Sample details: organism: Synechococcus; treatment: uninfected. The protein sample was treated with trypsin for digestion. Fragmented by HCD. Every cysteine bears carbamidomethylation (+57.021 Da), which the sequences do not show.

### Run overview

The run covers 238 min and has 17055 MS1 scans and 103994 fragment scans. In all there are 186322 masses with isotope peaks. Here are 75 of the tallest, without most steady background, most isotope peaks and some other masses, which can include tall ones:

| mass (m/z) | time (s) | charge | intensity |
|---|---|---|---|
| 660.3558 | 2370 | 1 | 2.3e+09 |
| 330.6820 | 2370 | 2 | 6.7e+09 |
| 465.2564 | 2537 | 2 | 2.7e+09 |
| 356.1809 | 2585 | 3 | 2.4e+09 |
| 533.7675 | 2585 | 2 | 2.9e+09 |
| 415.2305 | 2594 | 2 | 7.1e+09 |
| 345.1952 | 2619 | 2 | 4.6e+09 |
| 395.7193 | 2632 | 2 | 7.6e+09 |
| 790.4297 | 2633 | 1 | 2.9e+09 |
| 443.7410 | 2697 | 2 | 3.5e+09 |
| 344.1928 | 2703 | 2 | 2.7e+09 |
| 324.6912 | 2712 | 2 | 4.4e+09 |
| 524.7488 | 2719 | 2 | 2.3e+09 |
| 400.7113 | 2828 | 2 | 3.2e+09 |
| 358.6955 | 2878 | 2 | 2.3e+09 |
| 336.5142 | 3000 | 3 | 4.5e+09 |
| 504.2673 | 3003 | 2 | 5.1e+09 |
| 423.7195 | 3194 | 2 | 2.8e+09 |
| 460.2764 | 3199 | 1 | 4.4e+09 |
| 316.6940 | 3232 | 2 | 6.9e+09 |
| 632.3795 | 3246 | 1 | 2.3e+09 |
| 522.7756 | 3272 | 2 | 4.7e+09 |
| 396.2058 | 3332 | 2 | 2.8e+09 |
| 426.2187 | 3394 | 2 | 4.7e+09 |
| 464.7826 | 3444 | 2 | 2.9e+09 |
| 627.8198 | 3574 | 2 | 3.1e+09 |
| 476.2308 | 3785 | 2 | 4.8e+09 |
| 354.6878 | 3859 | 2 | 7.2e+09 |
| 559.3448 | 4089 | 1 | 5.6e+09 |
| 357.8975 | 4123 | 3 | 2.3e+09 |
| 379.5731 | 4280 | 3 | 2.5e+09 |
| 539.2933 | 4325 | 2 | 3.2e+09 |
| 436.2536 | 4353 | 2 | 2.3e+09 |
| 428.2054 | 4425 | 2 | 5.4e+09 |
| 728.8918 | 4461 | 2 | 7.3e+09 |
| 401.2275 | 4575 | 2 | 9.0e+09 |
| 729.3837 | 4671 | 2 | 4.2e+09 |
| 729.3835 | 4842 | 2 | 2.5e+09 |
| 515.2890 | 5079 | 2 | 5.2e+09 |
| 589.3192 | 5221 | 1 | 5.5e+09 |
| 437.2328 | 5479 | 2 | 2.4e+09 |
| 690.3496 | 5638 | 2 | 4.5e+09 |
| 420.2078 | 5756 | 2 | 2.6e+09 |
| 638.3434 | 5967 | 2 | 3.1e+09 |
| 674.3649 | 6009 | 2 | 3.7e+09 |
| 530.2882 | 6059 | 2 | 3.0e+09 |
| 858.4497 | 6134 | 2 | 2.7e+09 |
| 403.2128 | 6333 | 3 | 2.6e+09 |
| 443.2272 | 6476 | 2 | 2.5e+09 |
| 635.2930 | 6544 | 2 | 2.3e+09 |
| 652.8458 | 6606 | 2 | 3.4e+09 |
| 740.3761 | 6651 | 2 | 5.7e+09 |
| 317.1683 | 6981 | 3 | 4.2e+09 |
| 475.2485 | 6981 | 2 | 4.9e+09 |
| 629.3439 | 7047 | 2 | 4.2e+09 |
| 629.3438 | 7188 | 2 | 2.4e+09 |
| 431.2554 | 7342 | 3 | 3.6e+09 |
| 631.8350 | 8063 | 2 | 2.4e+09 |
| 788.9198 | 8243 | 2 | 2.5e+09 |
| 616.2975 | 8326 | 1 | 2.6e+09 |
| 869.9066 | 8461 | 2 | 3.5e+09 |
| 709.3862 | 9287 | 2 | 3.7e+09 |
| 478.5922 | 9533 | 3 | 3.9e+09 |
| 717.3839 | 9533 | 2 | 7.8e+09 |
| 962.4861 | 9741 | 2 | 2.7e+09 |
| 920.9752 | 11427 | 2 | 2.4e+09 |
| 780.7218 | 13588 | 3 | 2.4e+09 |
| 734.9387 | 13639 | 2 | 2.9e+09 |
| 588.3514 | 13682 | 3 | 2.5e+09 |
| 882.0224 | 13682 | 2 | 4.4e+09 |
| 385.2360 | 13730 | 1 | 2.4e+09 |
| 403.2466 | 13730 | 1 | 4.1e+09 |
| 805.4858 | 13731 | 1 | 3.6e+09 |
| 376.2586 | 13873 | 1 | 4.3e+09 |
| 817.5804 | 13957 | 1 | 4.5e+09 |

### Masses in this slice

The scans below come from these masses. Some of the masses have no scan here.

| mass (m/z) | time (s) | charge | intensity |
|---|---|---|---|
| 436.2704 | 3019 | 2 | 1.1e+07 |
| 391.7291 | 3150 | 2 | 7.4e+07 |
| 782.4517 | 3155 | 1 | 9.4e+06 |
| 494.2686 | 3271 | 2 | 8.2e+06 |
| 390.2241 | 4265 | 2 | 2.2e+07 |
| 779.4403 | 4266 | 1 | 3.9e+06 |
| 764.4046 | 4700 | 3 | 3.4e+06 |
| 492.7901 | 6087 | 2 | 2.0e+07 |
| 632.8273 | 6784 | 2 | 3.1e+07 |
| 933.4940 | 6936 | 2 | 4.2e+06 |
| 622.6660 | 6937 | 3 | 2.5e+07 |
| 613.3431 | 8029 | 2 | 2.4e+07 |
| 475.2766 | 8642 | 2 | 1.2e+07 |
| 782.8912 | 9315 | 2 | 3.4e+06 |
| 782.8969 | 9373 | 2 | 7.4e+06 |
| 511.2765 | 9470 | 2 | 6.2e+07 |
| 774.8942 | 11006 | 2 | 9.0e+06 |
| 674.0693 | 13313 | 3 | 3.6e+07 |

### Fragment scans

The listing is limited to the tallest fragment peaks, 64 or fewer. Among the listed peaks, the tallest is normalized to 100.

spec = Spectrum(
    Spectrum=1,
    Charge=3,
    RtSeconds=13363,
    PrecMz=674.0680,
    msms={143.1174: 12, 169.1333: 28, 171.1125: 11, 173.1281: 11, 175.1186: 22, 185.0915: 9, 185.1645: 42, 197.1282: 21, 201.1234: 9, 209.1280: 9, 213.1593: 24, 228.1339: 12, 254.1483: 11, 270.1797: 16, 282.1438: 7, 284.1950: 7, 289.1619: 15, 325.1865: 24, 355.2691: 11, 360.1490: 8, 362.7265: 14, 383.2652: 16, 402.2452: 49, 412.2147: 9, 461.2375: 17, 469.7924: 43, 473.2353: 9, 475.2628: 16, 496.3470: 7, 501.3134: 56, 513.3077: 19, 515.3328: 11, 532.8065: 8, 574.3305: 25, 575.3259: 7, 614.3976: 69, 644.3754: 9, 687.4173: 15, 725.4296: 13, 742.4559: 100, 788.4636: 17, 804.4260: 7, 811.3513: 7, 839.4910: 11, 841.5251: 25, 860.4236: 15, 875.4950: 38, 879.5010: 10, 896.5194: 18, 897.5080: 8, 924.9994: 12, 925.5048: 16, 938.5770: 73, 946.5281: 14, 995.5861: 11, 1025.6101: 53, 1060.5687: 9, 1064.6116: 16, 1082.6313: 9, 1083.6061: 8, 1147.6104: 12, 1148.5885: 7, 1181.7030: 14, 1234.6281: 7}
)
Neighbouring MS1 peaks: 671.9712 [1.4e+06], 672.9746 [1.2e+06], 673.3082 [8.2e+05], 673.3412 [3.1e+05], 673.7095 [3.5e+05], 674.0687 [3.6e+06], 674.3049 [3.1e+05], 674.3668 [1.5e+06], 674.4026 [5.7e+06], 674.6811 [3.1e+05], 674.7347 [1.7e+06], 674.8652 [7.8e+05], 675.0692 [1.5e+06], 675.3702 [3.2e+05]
Possible identities:
- VIGLLNTQGVSPVQLVLNR 99%
Identified fragments: 143.1174 [int IG-CO] | 169.1333 [int PV-CO] | 171.1125 [int IG] | 175.1186 [y1] | 185.0915 [int SP] | 185.1645 [a2] | 197.1282 [int PV] | 213.1593 [b2] | 228.1339 [int LN] | 270.1797 [b3] | 284.1950 [int IGL] | 289.1619 [y2] | 325.1865 [int PVQ] | 355.2691 [a4] | 383.2652 [b4] | 402.2452 [y3] | 469.7924 [y8²⁺] | 496.3470 [b5] | 501.3134 [y4] | 513.3077 [y9²⁺] | 614.3976 [y5] | 725.4296 [y6-NH3] | 742.4559 [y6] | 839.4910 [b8] | 841.5251 [y7] | 896.5194 [b9] | 938.5770 [y8] | 995.5861 [b10] | 1025.6101 [y9] | 1064.6116 [b11-H2O] | 1181.7030 [y11]

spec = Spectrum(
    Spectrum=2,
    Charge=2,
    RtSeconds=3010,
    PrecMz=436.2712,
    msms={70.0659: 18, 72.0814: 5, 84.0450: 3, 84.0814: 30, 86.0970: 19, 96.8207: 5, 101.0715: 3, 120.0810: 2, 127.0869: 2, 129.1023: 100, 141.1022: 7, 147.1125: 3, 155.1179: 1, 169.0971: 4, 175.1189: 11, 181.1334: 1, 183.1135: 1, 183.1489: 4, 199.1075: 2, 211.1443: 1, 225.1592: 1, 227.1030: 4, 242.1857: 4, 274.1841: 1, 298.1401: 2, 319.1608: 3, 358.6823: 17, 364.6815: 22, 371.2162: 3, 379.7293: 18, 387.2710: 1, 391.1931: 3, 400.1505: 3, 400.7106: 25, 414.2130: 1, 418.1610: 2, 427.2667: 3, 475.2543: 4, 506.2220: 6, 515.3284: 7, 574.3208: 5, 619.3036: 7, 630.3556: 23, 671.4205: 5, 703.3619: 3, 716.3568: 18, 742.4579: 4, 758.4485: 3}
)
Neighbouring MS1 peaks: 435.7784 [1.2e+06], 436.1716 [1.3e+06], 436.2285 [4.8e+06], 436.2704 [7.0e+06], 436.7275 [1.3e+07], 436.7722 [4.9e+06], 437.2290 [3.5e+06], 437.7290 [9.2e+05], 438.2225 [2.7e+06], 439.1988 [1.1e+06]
Possible identities:
- LKDQLVR 99%
Identified fragments: 72.0814 [V immonium] | 84.0450 [Q-NH3 immonium] | 84.0814 [K-NH3 immonium] | 86.0970 [L/I immonium] | 101.0715 [Q immonium] | 175.1189 [y1] | 225.1592 [b2-NH3] | 242.1857 [b2] | 274.1841 [y2] | 371.2162 [y6-NH3²⁺] | 379.7293 [y6²⁺] | 387.2710 [y3] | 427.2667 [parent-H2O²⁺] | 515.3284 [y4] | 630.3556 [y5] | 758.4485 [y6]

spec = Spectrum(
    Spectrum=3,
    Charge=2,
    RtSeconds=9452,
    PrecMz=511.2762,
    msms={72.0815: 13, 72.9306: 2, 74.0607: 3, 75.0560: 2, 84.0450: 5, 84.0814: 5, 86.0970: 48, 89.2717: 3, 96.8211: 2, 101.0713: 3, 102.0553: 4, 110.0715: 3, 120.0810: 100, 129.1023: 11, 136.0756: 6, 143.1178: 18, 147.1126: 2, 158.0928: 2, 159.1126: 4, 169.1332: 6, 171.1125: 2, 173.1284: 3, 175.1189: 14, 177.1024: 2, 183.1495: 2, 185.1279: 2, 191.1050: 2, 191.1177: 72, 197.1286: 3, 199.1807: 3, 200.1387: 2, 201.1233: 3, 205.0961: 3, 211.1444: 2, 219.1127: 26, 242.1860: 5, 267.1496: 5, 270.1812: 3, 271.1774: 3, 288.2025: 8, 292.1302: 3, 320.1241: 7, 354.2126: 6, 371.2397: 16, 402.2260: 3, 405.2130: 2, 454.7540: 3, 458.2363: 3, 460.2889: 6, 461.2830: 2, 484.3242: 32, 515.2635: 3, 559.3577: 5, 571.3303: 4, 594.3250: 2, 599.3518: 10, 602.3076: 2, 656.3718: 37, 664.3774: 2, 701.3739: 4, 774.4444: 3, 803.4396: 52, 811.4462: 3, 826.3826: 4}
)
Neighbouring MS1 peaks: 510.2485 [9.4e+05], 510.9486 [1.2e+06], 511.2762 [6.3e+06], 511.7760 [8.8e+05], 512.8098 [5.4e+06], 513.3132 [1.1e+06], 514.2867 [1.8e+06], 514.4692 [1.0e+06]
Possible identities:
- AFFGDLPVR 99%
Identified fragments: 72.0815 [V immonium] | 86.0970 [L/I immonium] | 120.0810 [F immonium] | 158.0928 [y1-NH3] | 169.1332 [int PV-CO] | 175.1189 [y1] | 177.1024 [int FG-CO] | 183.1495 [int LP-CO] | 191.1177 [a2] | 197.1286 [int PV] | 205.0961 [int FG] | 211.1444 [int LP] | 219.1127 [b2] | 320.1241 [int FGD] | 354.2126 [y3-NH3] | 371.2397 [y3] | 402.2260 [y7²⁺] | 484.3242 [y4] | 599.3518 [y5] | 656.3718 [y6] | 803.4396 [y7]

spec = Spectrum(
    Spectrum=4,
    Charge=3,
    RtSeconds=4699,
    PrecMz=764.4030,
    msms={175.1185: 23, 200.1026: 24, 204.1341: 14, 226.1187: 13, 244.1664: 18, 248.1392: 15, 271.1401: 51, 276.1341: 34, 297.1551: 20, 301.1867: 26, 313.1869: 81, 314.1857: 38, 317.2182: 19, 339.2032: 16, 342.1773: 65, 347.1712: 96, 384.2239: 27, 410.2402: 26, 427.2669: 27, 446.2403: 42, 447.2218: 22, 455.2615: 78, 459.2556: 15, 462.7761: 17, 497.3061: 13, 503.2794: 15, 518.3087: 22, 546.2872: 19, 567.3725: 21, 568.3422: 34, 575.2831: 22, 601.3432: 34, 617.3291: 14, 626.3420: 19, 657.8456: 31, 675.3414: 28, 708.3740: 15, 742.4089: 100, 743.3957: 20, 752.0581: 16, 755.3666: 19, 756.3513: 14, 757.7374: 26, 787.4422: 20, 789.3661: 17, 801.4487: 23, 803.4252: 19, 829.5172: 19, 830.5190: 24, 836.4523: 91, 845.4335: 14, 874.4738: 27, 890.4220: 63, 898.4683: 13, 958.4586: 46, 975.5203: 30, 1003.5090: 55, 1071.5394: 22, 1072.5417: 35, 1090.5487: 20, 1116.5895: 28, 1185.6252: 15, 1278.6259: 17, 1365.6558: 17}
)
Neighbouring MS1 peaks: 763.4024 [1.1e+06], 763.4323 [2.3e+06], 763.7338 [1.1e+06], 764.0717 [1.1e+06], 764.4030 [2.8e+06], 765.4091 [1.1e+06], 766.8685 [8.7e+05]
Possible identities:
- RKPGKPM[+15.9949]LSSTDTSSVAQLNR as its M+2 isotope 85%
Identified fragments: 175.1185 [y1] | 462.7761 [b8²⁺] | 567.3725 [b5] | 601.3432 [y5] | 657.8456 [b12²⁺] | 708.3740 [b13²⁺] | 742.4089 [parent-CH4SO³⁺] | 757.7374 [parent-H2O³⁺] | 787.4422 [y7] | 874.4738 [y8] | 975.5203 [y9] | 1072.5417 [y10-H2O] | 1090.5487 [y10] | 1278.6259 [y12] | 1365.6558 [y13]

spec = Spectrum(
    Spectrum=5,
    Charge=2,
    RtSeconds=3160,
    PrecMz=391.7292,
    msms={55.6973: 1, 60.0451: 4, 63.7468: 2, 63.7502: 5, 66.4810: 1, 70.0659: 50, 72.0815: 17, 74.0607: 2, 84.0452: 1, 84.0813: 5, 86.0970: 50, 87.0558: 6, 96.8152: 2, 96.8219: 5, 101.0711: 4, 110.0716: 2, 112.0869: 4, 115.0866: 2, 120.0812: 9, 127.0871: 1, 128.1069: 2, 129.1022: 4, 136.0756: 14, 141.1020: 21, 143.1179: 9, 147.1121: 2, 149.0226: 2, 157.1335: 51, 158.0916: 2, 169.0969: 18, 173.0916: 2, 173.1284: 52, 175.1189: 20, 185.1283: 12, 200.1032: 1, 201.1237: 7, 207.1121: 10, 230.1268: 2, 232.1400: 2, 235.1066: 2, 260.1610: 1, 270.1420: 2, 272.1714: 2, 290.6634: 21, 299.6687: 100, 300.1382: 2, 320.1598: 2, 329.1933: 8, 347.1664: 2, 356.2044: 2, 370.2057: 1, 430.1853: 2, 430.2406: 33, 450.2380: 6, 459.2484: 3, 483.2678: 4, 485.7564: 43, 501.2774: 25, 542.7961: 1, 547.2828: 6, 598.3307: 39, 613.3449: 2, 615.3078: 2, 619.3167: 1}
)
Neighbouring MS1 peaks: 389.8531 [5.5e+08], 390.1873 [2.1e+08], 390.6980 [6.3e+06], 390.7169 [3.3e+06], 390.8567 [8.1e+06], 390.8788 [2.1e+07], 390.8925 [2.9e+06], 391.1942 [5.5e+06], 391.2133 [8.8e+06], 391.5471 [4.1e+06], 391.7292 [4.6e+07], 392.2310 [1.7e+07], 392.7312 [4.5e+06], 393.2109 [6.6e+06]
Possible identities:
- ALPATGPR 99%
Identified fragments: 70.0659 [P immonium] | 74.0607 [T immonium] | 86.0970 [L/I immonium] | 112.0869 [R-NH3 immonium] | 141.1020 [int PA-CO] | 157.1335 [a2] | 158.0916 [y1-NH3] | 169.0969 [int PA] | 173.0916 [int AT] | 175.1189 [y1] | 185.1283 [b2] | 207.1121 [y4-NH3²⁺] | 270.1420 [int PAT] | 272.1714 [y2] | 290.6634 [y6-H2O²⁺] | 299.6687 [y6²⁺] | 329.1933 [y3] | 430.2406 [y4] | 483.2678 [y5-H2O] | 501.2774 [y5] | 598.3307 [y6]

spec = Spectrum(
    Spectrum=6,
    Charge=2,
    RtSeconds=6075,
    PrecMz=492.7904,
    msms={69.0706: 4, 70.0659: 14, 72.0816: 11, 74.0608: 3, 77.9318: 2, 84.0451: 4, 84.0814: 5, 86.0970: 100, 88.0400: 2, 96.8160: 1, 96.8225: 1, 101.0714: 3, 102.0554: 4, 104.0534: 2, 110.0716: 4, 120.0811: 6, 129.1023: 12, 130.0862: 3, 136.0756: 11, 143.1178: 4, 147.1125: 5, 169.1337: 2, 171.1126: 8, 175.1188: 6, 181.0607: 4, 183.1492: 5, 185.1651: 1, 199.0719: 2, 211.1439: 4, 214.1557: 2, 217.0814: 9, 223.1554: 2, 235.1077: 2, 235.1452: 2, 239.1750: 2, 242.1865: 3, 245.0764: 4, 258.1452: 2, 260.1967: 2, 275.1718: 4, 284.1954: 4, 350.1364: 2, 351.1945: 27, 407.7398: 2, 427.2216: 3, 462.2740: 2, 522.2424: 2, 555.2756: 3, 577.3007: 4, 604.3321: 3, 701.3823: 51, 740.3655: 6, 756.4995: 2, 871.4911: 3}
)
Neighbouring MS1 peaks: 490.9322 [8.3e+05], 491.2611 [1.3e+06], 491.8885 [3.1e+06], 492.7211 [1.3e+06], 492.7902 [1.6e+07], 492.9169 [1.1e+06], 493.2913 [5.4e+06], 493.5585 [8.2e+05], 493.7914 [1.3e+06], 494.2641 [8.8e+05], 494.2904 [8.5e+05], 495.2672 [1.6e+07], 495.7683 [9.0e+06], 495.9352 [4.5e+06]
Possible identities:
- LGIPLSEQK 99%
Identified fragments: 70.0659 [P immonium] | 84.0451 [E-H2O immonium] | 84.0814 [K-NH3 immonium] | 86.0970 [L/I immonium] | 101.0714 [Q immonium] | 102.0554 [E immonium] | 129.1023 [y1-H2O] | 130.0862 [y1-NH3] | 143.1178 [a2] | 147.1125 [y1] | 171.1126 [b2] | 183.1492 [int IP-CO] | 199.0719 [int SE-H2O] | 211.1439 [int IP] | 217.0814 [int SE] | 258.1452 [y2-NH3] | 275.1718 [y2] | 284.1954 [b3] | 351.1945 [y6²⁺] | 407.7398 [y7²⁺] | 427.2216 [int PLSE] | 555.2756 [int PLSEQ] | 604.3321 [y5] | 701.3823 [y6] | 871.4911 [y8]

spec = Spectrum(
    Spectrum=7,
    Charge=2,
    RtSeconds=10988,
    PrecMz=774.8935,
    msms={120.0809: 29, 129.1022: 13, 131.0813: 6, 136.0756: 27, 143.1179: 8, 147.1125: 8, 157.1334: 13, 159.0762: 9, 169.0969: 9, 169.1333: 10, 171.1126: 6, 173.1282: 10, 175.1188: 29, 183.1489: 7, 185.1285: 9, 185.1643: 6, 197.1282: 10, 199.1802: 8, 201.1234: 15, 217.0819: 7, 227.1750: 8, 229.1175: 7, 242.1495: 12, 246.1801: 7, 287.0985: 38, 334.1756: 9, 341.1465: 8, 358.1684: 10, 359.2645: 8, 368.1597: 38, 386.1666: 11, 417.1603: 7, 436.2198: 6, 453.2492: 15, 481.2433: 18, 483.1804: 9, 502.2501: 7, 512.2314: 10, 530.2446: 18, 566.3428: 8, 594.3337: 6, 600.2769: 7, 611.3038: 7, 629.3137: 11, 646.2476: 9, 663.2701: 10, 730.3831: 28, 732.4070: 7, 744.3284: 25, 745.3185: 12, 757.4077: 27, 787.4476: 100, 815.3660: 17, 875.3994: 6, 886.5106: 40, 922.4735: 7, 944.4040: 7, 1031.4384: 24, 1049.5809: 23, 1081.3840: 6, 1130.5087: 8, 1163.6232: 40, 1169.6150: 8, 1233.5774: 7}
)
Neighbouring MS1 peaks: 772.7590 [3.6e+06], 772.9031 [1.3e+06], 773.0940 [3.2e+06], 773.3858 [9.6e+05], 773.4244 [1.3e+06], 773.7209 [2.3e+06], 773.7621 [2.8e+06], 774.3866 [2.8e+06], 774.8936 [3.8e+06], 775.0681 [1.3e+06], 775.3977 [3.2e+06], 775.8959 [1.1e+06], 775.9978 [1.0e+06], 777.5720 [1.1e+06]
Possible identities:
- DGNVNYVPLMALSR 90%
Identified fragments: 136.0756 [Y immonium] | 157.1334 [int AL-CO] | 169.1333 [int VP-CO] | 173.1282 [int LS-CO] | 175.1188 [y1] | 185.1285 [int AL] | 197.1282 [int VP] | 201.1234 [int LS] | 287.0985 [b3] | 368.1597 [b4-H2O] | 386.1666 [b4] | 483.1804 [b5-NH3] | 646.2476 [b6-NH3] | 663.2701 [b6] | 744.3284 [b7-H2O] | 745.3185 [b7-NH3] | 787.4476 [y7] | 886.5106 [y8] | 1049.5809 [y9] | 1163.6232 [y10]
Likely co-fragmented peptide: METTQGDCSALVSEAGSYFDR, charge 3, m/z 775.33; its peaks: 600.2769 [y4] | 815.3660 [y7] | 944.4040 [y8] | 1031.4384 [y9] | 1081.3840 [b10] | 1130.5087 [y10]

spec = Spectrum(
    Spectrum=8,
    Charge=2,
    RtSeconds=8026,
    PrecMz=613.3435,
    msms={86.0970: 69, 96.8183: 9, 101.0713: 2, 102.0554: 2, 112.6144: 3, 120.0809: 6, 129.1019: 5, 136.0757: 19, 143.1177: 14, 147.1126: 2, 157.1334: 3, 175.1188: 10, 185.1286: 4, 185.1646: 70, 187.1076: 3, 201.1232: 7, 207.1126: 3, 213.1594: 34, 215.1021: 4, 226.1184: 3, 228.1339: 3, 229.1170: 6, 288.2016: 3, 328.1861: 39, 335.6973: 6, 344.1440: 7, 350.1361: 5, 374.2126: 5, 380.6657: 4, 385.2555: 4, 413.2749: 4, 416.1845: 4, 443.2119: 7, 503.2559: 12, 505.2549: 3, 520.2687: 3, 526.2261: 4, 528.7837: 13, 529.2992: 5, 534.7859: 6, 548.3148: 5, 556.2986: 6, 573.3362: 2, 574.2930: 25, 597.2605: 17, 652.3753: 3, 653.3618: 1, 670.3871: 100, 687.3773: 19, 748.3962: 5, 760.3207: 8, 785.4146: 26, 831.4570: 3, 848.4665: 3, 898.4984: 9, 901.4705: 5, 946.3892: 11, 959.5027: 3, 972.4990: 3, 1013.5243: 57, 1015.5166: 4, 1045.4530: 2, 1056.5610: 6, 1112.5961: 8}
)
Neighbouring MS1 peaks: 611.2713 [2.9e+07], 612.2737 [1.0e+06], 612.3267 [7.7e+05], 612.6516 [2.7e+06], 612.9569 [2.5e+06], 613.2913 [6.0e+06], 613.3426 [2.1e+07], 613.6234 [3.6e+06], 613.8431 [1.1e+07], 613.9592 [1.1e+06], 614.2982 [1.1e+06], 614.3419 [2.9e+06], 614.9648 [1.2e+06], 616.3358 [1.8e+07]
Possible identities:
- IVDLDPTSPLR 99%
Identified fragments: 86.0970 [L/I immonium] | 175.1188 [y1] | 185.1646 [a2] | 187.1076 [int VD-CO] | 201.1232 [int DL-CO] | 213.1594 [b2] | 215.1021 [int VD] | 229.1170 [int DL] | 288.2016 [y2] | 328.1861 [b3] | 335.6973 [y6²⁺] | 344.1440 [int DLD] | 385.2555 [y3] | 443.2119 [int VDLD] | 556.2986 [b5] | 573.3362 [y5] | 652.3753 [y6-H2O] | 670.3871 [y6] | 785.4146 [y7] | 898.4984 [y8] | 1013.5243 [y9] | 1112.5961 [y10]

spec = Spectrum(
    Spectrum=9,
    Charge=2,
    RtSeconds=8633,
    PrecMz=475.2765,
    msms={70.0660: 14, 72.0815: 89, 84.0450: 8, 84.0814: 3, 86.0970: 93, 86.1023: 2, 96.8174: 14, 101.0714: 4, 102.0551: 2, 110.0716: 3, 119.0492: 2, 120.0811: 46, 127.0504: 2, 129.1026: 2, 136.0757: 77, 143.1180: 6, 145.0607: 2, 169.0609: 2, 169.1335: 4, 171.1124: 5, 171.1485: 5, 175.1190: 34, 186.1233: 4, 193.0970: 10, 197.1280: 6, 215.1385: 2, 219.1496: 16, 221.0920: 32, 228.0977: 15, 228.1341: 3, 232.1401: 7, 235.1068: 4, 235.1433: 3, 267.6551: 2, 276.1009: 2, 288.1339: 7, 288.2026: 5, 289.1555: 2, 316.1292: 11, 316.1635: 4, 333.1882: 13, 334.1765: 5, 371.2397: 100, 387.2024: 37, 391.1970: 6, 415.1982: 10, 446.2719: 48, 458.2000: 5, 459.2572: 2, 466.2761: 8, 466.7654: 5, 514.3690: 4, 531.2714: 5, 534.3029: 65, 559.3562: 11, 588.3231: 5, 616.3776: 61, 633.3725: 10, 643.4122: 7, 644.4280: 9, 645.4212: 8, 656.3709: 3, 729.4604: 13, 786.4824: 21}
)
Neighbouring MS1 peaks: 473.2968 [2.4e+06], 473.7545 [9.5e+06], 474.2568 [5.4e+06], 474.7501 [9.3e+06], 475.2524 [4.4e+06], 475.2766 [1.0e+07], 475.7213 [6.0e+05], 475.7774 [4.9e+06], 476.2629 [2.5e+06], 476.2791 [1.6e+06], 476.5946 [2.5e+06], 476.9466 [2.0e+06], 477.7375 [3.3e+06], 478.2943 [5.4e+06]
Possible identities:
- YGLGILTGR 99%
Identified fragments: 86.0970 [L/I immonium] | 136.0757 [Y immonium] | 143.1180 [int GL-CO] | 171.1124 [int GL] | 175.1190 [y1] | 193.0970 [a2] | 197.1280 [int LT-H2O] | 215.1385 [int LT] | 221.0920 [b2] | 228.1341 [int GLG] | 232.1401 [y2] | 316.1635 [b3-H2O] | 333.1882 [y3] | 334.1765 [b3] | 391.1970 [b4] | 446.2719 [y4] | 466.2761 [parent-H2O²⁺] | 466.7654 [parent-NH3²⁺] | 559.3562 [y5] | 616.3776 [y6] | 729.4604 [y7] | 786.4824 [y8]

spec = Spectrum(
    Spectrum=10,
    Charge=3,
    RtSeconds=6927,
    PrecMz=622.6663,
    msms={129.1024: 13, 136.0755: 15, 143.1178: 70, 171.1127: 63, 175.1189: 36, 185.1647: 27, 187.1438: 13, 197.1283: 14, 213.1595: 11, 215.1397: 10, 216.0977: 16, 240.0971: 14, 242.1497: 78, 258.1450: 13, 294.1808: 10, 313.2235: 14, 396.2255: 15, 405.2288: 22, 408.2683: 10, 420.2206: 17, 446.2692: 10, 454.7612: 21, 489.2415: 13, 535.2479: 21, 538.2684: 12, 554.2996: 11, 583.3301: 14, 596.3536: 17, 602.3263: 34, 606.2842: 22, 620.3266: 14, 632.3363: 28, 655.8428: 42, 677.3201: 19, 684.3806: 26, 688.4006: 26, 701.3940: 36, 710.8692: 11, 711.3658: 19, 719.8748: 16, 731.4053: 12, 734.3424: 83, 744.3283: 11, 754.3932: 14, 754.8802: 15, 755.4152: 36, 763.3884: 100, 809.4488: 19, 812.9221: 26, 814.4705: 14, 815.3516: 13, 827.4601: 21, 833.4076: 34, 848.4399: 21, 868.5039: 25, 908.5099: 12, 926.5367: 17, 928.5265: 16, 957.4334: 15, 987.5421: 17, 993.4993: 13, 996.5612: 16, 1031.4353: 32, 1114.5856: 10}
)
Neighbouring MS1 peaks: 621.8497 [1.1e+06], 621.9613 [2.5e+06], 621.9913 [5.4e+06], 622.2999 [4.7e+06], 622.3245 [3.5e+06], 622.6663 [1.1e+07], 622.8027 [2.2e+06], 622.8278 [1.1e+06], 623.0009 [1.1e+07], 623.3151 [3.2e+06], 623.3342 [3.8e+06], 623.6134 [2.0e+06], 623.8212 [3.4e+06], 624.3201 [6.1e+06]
Possible identities:
- GLAVSQADQQLATHTAVR 99%
Identified fragments: 143.1178 [a2] | 171.1127 [b2] | 175.1189 [y1] | 216.0977 [int SQ] | 242.1497 [b3] | 258.1450 [int AVS] | 446.2692 [y4] | 554.2996 [y10-NH3²⁺] | 583.3301 [y5] | 620.3266 [y11²⁺] | 655.8428 [y12²⁺] | 684.3806 [y6] | 710.8692 [b14²⁺] | 711.3658 [y13-NH3²⁺] | 719.8748 [y13²⁺] | 754.8802 [y14-NH3²⁺] | 755.4152 [y7] | 763.3884 [y14²⁺] | 812.9221 [y15²⁺] | 848.4399 [y16²⁺] | 868.5039 [y8] | 996.5612 [y9]

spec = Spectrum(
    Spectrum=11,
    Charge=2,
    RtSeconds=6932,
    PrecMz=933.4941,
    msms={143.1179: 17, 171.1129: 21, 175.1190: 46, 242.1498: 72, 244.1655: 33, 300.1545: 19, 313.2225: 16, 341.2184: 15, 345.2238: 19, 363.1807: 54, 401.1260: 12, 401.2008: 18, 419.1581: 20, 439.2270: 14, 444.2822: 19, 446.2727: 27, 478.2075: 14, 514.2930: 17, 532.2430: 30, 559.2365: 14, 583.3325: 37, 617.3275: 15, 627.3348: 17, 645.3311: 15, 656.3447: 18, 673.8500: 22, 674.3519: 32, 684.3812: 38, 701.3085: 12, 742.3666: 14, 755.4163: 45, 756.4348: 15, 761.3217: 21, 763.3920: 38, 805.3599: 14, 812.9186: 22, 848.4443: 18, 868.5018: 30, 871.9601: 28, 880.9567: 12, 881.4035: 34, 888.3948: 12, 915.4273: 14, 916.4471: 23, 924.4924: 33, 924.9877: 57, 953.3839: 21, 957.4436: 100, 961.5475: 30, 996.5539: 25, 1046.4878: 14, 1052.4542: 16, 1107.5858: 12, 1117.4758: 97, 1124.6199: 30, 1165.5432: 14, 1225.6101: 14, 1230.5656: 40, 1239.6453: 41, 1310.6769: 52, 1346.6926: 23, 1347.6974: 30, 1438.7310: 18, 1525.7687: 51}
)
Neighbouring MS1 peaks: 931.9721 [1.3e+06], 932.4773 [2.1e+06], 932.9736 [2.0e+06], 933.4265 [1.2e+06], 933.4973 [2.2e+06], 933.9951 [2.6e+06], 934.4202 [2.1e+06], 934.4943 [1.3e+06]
Same neutral mass as scan 10, at another charge and at about the same time. Recurring here: that scan's y5, y6, y7, y8, y9, y14²⁺, y15²⁺ and y16²⁺.
Possible identities:
- GLAVSQADQQLATHTAVR 99%
Identified fragments: 143.1179 [a2] | 171.1129 [b2] | 175.1190 [y1] | 242.1498 [b3] | 313.2225 [a4] | 341.2184 [b4] | 345.2238 [y3] | 446.2727 [y4] | 583.3325 [y5] | 684.3812 [y6] | 742.3666 [b8] | 755.4163 [y7] | 763.3920 [y14²⁺] | 812.9186 [y15²⁺] | 848.4443 [y16²⁺] | 868.5018 [y8] | 924.4924 [parent-H2O²⁺] | 924.9877 [parent-NH3²⁺] | 996.5539 [y9] | 1107.5858 [y10-NH3] | 1124.6199 [y10] | 1239.6453 [y11] | 1310.6769 [y12] | 1438.7310 [y13] | 1525.7687 [y14]

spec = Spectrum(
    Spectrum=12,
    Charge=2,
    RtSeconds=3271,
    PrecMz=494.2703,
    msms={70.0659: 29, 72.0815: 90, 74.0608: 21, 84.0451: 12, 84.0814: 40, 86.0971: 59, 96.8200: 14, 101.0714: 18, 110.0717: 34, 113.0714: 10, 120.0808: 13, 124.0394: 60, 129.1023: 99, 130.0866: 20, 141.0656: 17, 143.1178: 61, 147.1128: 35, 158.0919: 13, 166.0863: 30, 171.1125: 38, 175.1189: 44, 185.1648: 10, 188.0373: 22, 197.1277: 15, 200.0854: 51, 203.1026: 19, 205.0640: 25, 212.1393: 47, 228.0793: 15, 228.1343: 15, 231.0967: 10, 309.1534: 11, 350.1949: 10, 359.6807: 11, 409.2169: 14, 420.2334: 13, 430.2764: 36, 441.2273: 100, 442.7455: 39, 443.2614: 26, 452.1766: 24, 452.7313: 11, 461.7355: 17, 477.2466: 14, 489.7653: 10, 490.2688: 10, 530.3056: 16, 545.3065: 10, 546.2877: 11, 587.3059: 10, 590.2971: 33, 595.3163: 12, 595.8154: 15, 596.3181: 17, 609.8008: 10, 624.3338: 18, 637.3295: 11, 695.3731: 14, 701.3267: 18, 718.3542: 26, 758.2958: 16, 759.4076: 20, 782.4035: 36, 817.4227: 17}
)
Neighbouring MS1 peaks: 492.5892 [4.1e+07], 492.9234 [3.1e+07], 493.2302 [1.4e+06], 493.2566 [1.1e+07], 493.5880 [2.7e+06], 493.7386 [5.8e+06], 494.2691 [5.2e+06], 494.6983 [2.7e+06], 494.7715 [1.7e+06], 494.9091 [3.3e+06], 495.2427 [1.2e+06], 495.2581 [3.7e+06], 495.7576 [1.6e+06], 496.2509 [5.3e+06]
Possible identities:
- GLVQM[+15.9949]GPAAK 99%
Identified fragments: 70.0659 [P immonium] | 72.0815 [V immonium] | 84.0451 [Q-NH3 immonium] | 84.0814 [K-NH3 immonium] | 86.0971 [L/I immonium] | 101.0714 [Q immonium] | 129.1023 [y1-H2O] | 130.0866 [y1-NH3] | 143.1178 [a2] | 147.1128 [y1] | 171.1125 [b2] | 359.6807 [y7²⁺] | 409.2169 [y8²⁺] | 443.2614 [y5] | 590.2971 [y6] | 701.3267 [y7-NH3] | 718.3542 [y7] | 817.4227 [y8]

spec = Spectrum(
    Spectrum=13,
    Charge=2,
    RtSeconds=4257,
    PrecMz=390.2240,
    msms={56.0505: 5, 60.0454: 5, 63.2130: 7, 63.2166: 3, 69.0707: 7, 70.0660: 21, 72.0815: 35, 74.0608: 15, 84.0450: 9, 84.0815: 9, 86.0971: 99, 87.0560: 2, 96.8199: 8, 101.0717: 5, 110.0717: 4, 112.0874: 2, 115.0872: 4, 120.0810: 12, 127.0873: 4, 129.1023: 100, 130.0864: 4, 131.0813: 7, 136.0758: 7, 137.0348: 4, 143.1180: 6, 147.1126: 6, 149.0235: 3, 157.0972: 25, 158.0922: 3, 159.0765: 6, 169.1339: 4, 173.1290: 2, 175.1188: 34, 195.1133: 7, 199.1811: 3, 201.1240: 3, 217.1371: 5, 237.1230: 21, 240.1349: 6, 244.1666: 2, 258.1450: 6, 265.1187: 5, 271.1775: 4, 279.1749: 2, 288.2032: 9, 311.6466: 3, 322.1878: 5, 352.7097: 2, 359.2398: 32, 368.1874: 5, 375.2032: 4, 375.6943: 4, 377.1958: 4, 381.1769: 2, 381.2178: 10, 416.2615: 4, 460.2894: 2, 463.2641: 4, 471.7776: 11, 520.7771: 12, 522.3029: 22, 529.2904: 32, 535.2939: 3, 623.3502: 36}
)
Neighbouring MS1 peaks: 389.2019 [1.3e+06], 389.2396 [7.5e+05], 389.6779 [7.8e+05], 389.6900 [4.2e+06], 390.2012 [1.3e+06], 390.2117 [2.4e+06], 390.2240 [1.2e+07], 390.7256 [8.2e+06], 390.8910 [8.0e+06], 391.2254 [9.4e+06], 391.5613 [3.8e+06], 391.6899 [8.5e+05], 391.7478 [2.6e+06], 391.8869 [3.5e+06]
Possible identities:
- GVTYAIR 99%
Identified fragments: 72.0815 [V immonium] | 74.0608 [T immonium] | 86.0971 [L/I immonium] | 112.0874 [R-NH3 immonium] | 129.1023 [a2] | 136.0758 [Y immonium] | 157.0972 [b2] | 158.0922 [y1-NH3] | 173.1290 [int VT-CO] | 175.1188 [y1] | 201.1240 [int VT] | 237.1230 [int TY-CO] | 240.1349 [b3-H2O] | 258.1450 [b3] | 265.1187 [int TY] | 271.1775 [y2-NH3] | 288.2032 [y2] | 352.7097 [y6-H2O²⁺] | 359.2398 [y3] | 381.2178 [parent-H2O²⁺] | 522.3029 [y4] | 623.3502 [y5]

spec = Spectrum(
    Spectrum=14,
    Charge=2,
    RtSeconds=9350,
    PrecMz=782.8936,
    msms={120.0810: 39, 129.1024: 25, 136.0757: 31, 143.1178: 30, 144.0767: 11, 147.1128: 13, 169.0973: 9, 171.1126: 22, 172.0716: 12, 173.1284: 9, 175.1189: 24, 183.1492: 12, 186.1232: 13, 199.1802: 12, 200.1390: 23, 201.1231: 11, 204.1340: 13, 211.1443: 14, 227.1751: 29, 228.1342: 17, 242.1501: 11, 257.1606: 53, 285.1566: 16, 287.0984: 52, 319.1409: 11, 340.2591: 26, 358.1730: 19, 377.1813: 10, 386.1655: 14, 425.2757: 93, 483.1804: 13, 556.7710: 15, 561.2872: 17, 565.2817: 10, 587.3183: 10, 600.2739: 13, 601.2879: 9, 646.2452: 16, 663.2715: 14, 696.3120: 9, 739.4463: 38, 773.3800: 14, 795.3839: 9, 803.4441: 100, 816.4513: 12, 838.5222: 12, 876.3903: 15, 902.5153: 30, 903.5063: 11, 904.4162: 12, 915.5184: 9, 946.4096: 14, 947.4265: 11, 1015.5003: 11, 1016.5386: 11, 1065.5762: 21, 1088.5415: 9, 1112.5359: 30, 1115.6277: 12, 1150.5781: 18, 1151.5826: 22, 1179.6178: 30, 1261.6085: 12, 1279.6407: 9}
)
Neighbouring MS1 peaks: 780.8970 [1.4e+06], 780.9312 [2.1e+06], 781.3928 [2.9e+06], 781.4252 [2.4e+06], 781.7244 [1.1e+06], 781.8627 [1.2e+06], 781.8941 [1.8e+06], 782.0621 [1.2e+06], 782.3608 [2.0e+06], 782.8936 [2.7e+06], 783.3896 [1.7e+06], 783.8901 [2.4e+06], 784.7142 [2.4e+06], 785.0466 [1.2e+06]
Against scan 7, the neutral mass is about 16.00 Da heavier. Shared peaks include that scan's b3, b4, b6 and y1. Moved by the same mass: that scan's y7 to 803.4441, y8 to 902.5153, y9 to 1065.5762, y10 to 1179.6178.
Possible identities:
- DGNVNYVPLM[+15.9949]ALSR 90%
Identified fragments: 136.0757 [Y immonium] | 175.1189 [y1] | 287.0984 [b3] | 358.1730 [a4] | 377.1813 [int VNY] | 386.1655 [b4] | 483.1804 [b5-NH3] | 646.2452 [b6-NH3] | 663.2715 [b6] | 739.4463 [y7-CH4SO] | 803.4441 [y7] | 902.5153 [y8] | 1065.5762 [y9] | 1115.6277 [y10-CH4SO] | 1179.6178 [y10]

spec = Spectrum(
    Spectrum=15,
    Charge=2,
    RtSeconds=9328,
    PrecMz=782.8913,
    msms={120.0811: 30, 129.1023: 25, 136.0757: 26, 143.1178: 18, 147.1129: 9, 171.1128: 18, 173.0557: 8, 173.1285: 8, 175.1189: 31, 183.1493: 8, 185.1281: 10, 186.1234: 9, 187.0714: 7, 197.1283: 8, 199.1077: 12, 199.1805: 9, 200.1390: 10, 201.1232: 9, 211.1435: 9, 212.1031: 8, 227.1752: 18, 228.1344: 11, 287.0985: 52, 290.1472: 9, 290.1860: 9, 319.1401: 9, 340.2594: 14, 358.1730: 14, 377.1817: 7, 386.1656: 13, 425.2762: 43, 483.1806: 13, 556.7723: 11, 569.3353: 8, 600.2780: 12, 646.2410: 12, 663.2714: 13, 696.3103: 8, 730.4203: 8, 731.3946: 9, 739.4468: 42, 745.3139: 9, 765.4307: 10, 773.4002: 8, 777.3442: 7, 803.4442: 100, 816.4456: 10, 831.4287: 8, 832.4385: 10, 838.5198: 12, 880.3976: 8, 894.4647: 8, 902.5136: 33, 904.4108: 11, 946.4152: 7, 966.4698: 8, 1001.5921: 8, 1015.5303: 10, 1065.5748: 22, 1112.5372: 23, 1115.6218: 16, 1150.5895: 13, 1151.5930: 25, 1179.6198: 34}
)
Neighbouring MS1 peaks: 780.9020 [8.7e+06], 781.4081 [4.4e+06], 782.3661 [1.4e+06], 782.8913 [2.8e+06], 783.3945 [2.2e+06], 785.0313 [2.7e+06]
Same precursor as scan 14 and at about the same time. Recurring here: scan 14's b3, b4, b6, y1, y7, y8, y9 and y10.
Possible identities:
- DGNVNYVPLM[+15.9949]ALSR 99%
Identified fragments: 136.0757 [Y immonium] | 173.0557 [b2] | 175.1189 [y1] | 287.0985 [b3] | 358.1730 [a4] | 377.1817 [int VNY] | 386.1656 [b4] | 483.1806 [b5-NH3] | 646.2410 [b6-NH3] | 663.2714 [b6] | 739.4468 [y7-CH4SO] | 745.3139 [b7-NH3] | 803.4442 [y7] | 838.5198 [y8-CH4SO] | 902.5136 [y8] | 1065.5748 [y9] | 1115.6218 [y10-CH4SO] | 1179.6198 [y10]

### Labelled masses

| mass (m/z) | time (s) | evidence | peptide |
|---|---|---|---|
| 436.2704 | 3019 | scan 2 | LKDQLVR |
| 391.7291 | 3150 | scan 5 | ALPATGPR |
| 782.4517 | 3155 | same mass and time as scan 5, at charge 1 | ALPATGPR |
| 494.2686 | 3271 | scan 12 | GLVQM[+15.9949]GPAAK |
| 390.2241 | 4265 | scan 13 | GVTYAIR |
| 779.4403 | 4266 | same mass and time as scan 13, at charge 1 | GVTYAIR |
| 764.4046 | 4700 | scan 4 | RKPGKPM[+15.9949]LSSTDTSSVAQLNR as its M+2 isotope |
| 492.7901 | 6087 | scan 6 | LGIPLSEQK |
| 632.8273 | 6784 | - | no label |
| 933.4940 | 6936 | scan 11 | GLAVSQADQQLATHTAVR |
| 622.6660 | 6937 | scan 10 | GLAVSQADQQLATHTAVR |
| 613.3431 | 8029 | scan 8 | IVDLDPTSPLR |
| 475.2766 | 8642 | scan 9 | YGLGILTGR |
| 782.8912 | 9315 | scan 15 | DGNVNYVPLM[+15.9949]ALSR |
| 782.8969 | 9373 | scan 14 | DGNVNYVPLM[+15.9949]ALSR |
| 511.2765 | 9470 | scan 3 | AFFGDLPVR |
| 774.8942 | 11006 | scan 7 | DGNVNYVPLMALSR |
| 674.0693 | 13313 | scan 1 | VIGLLNTQGVSPVQLVLNR |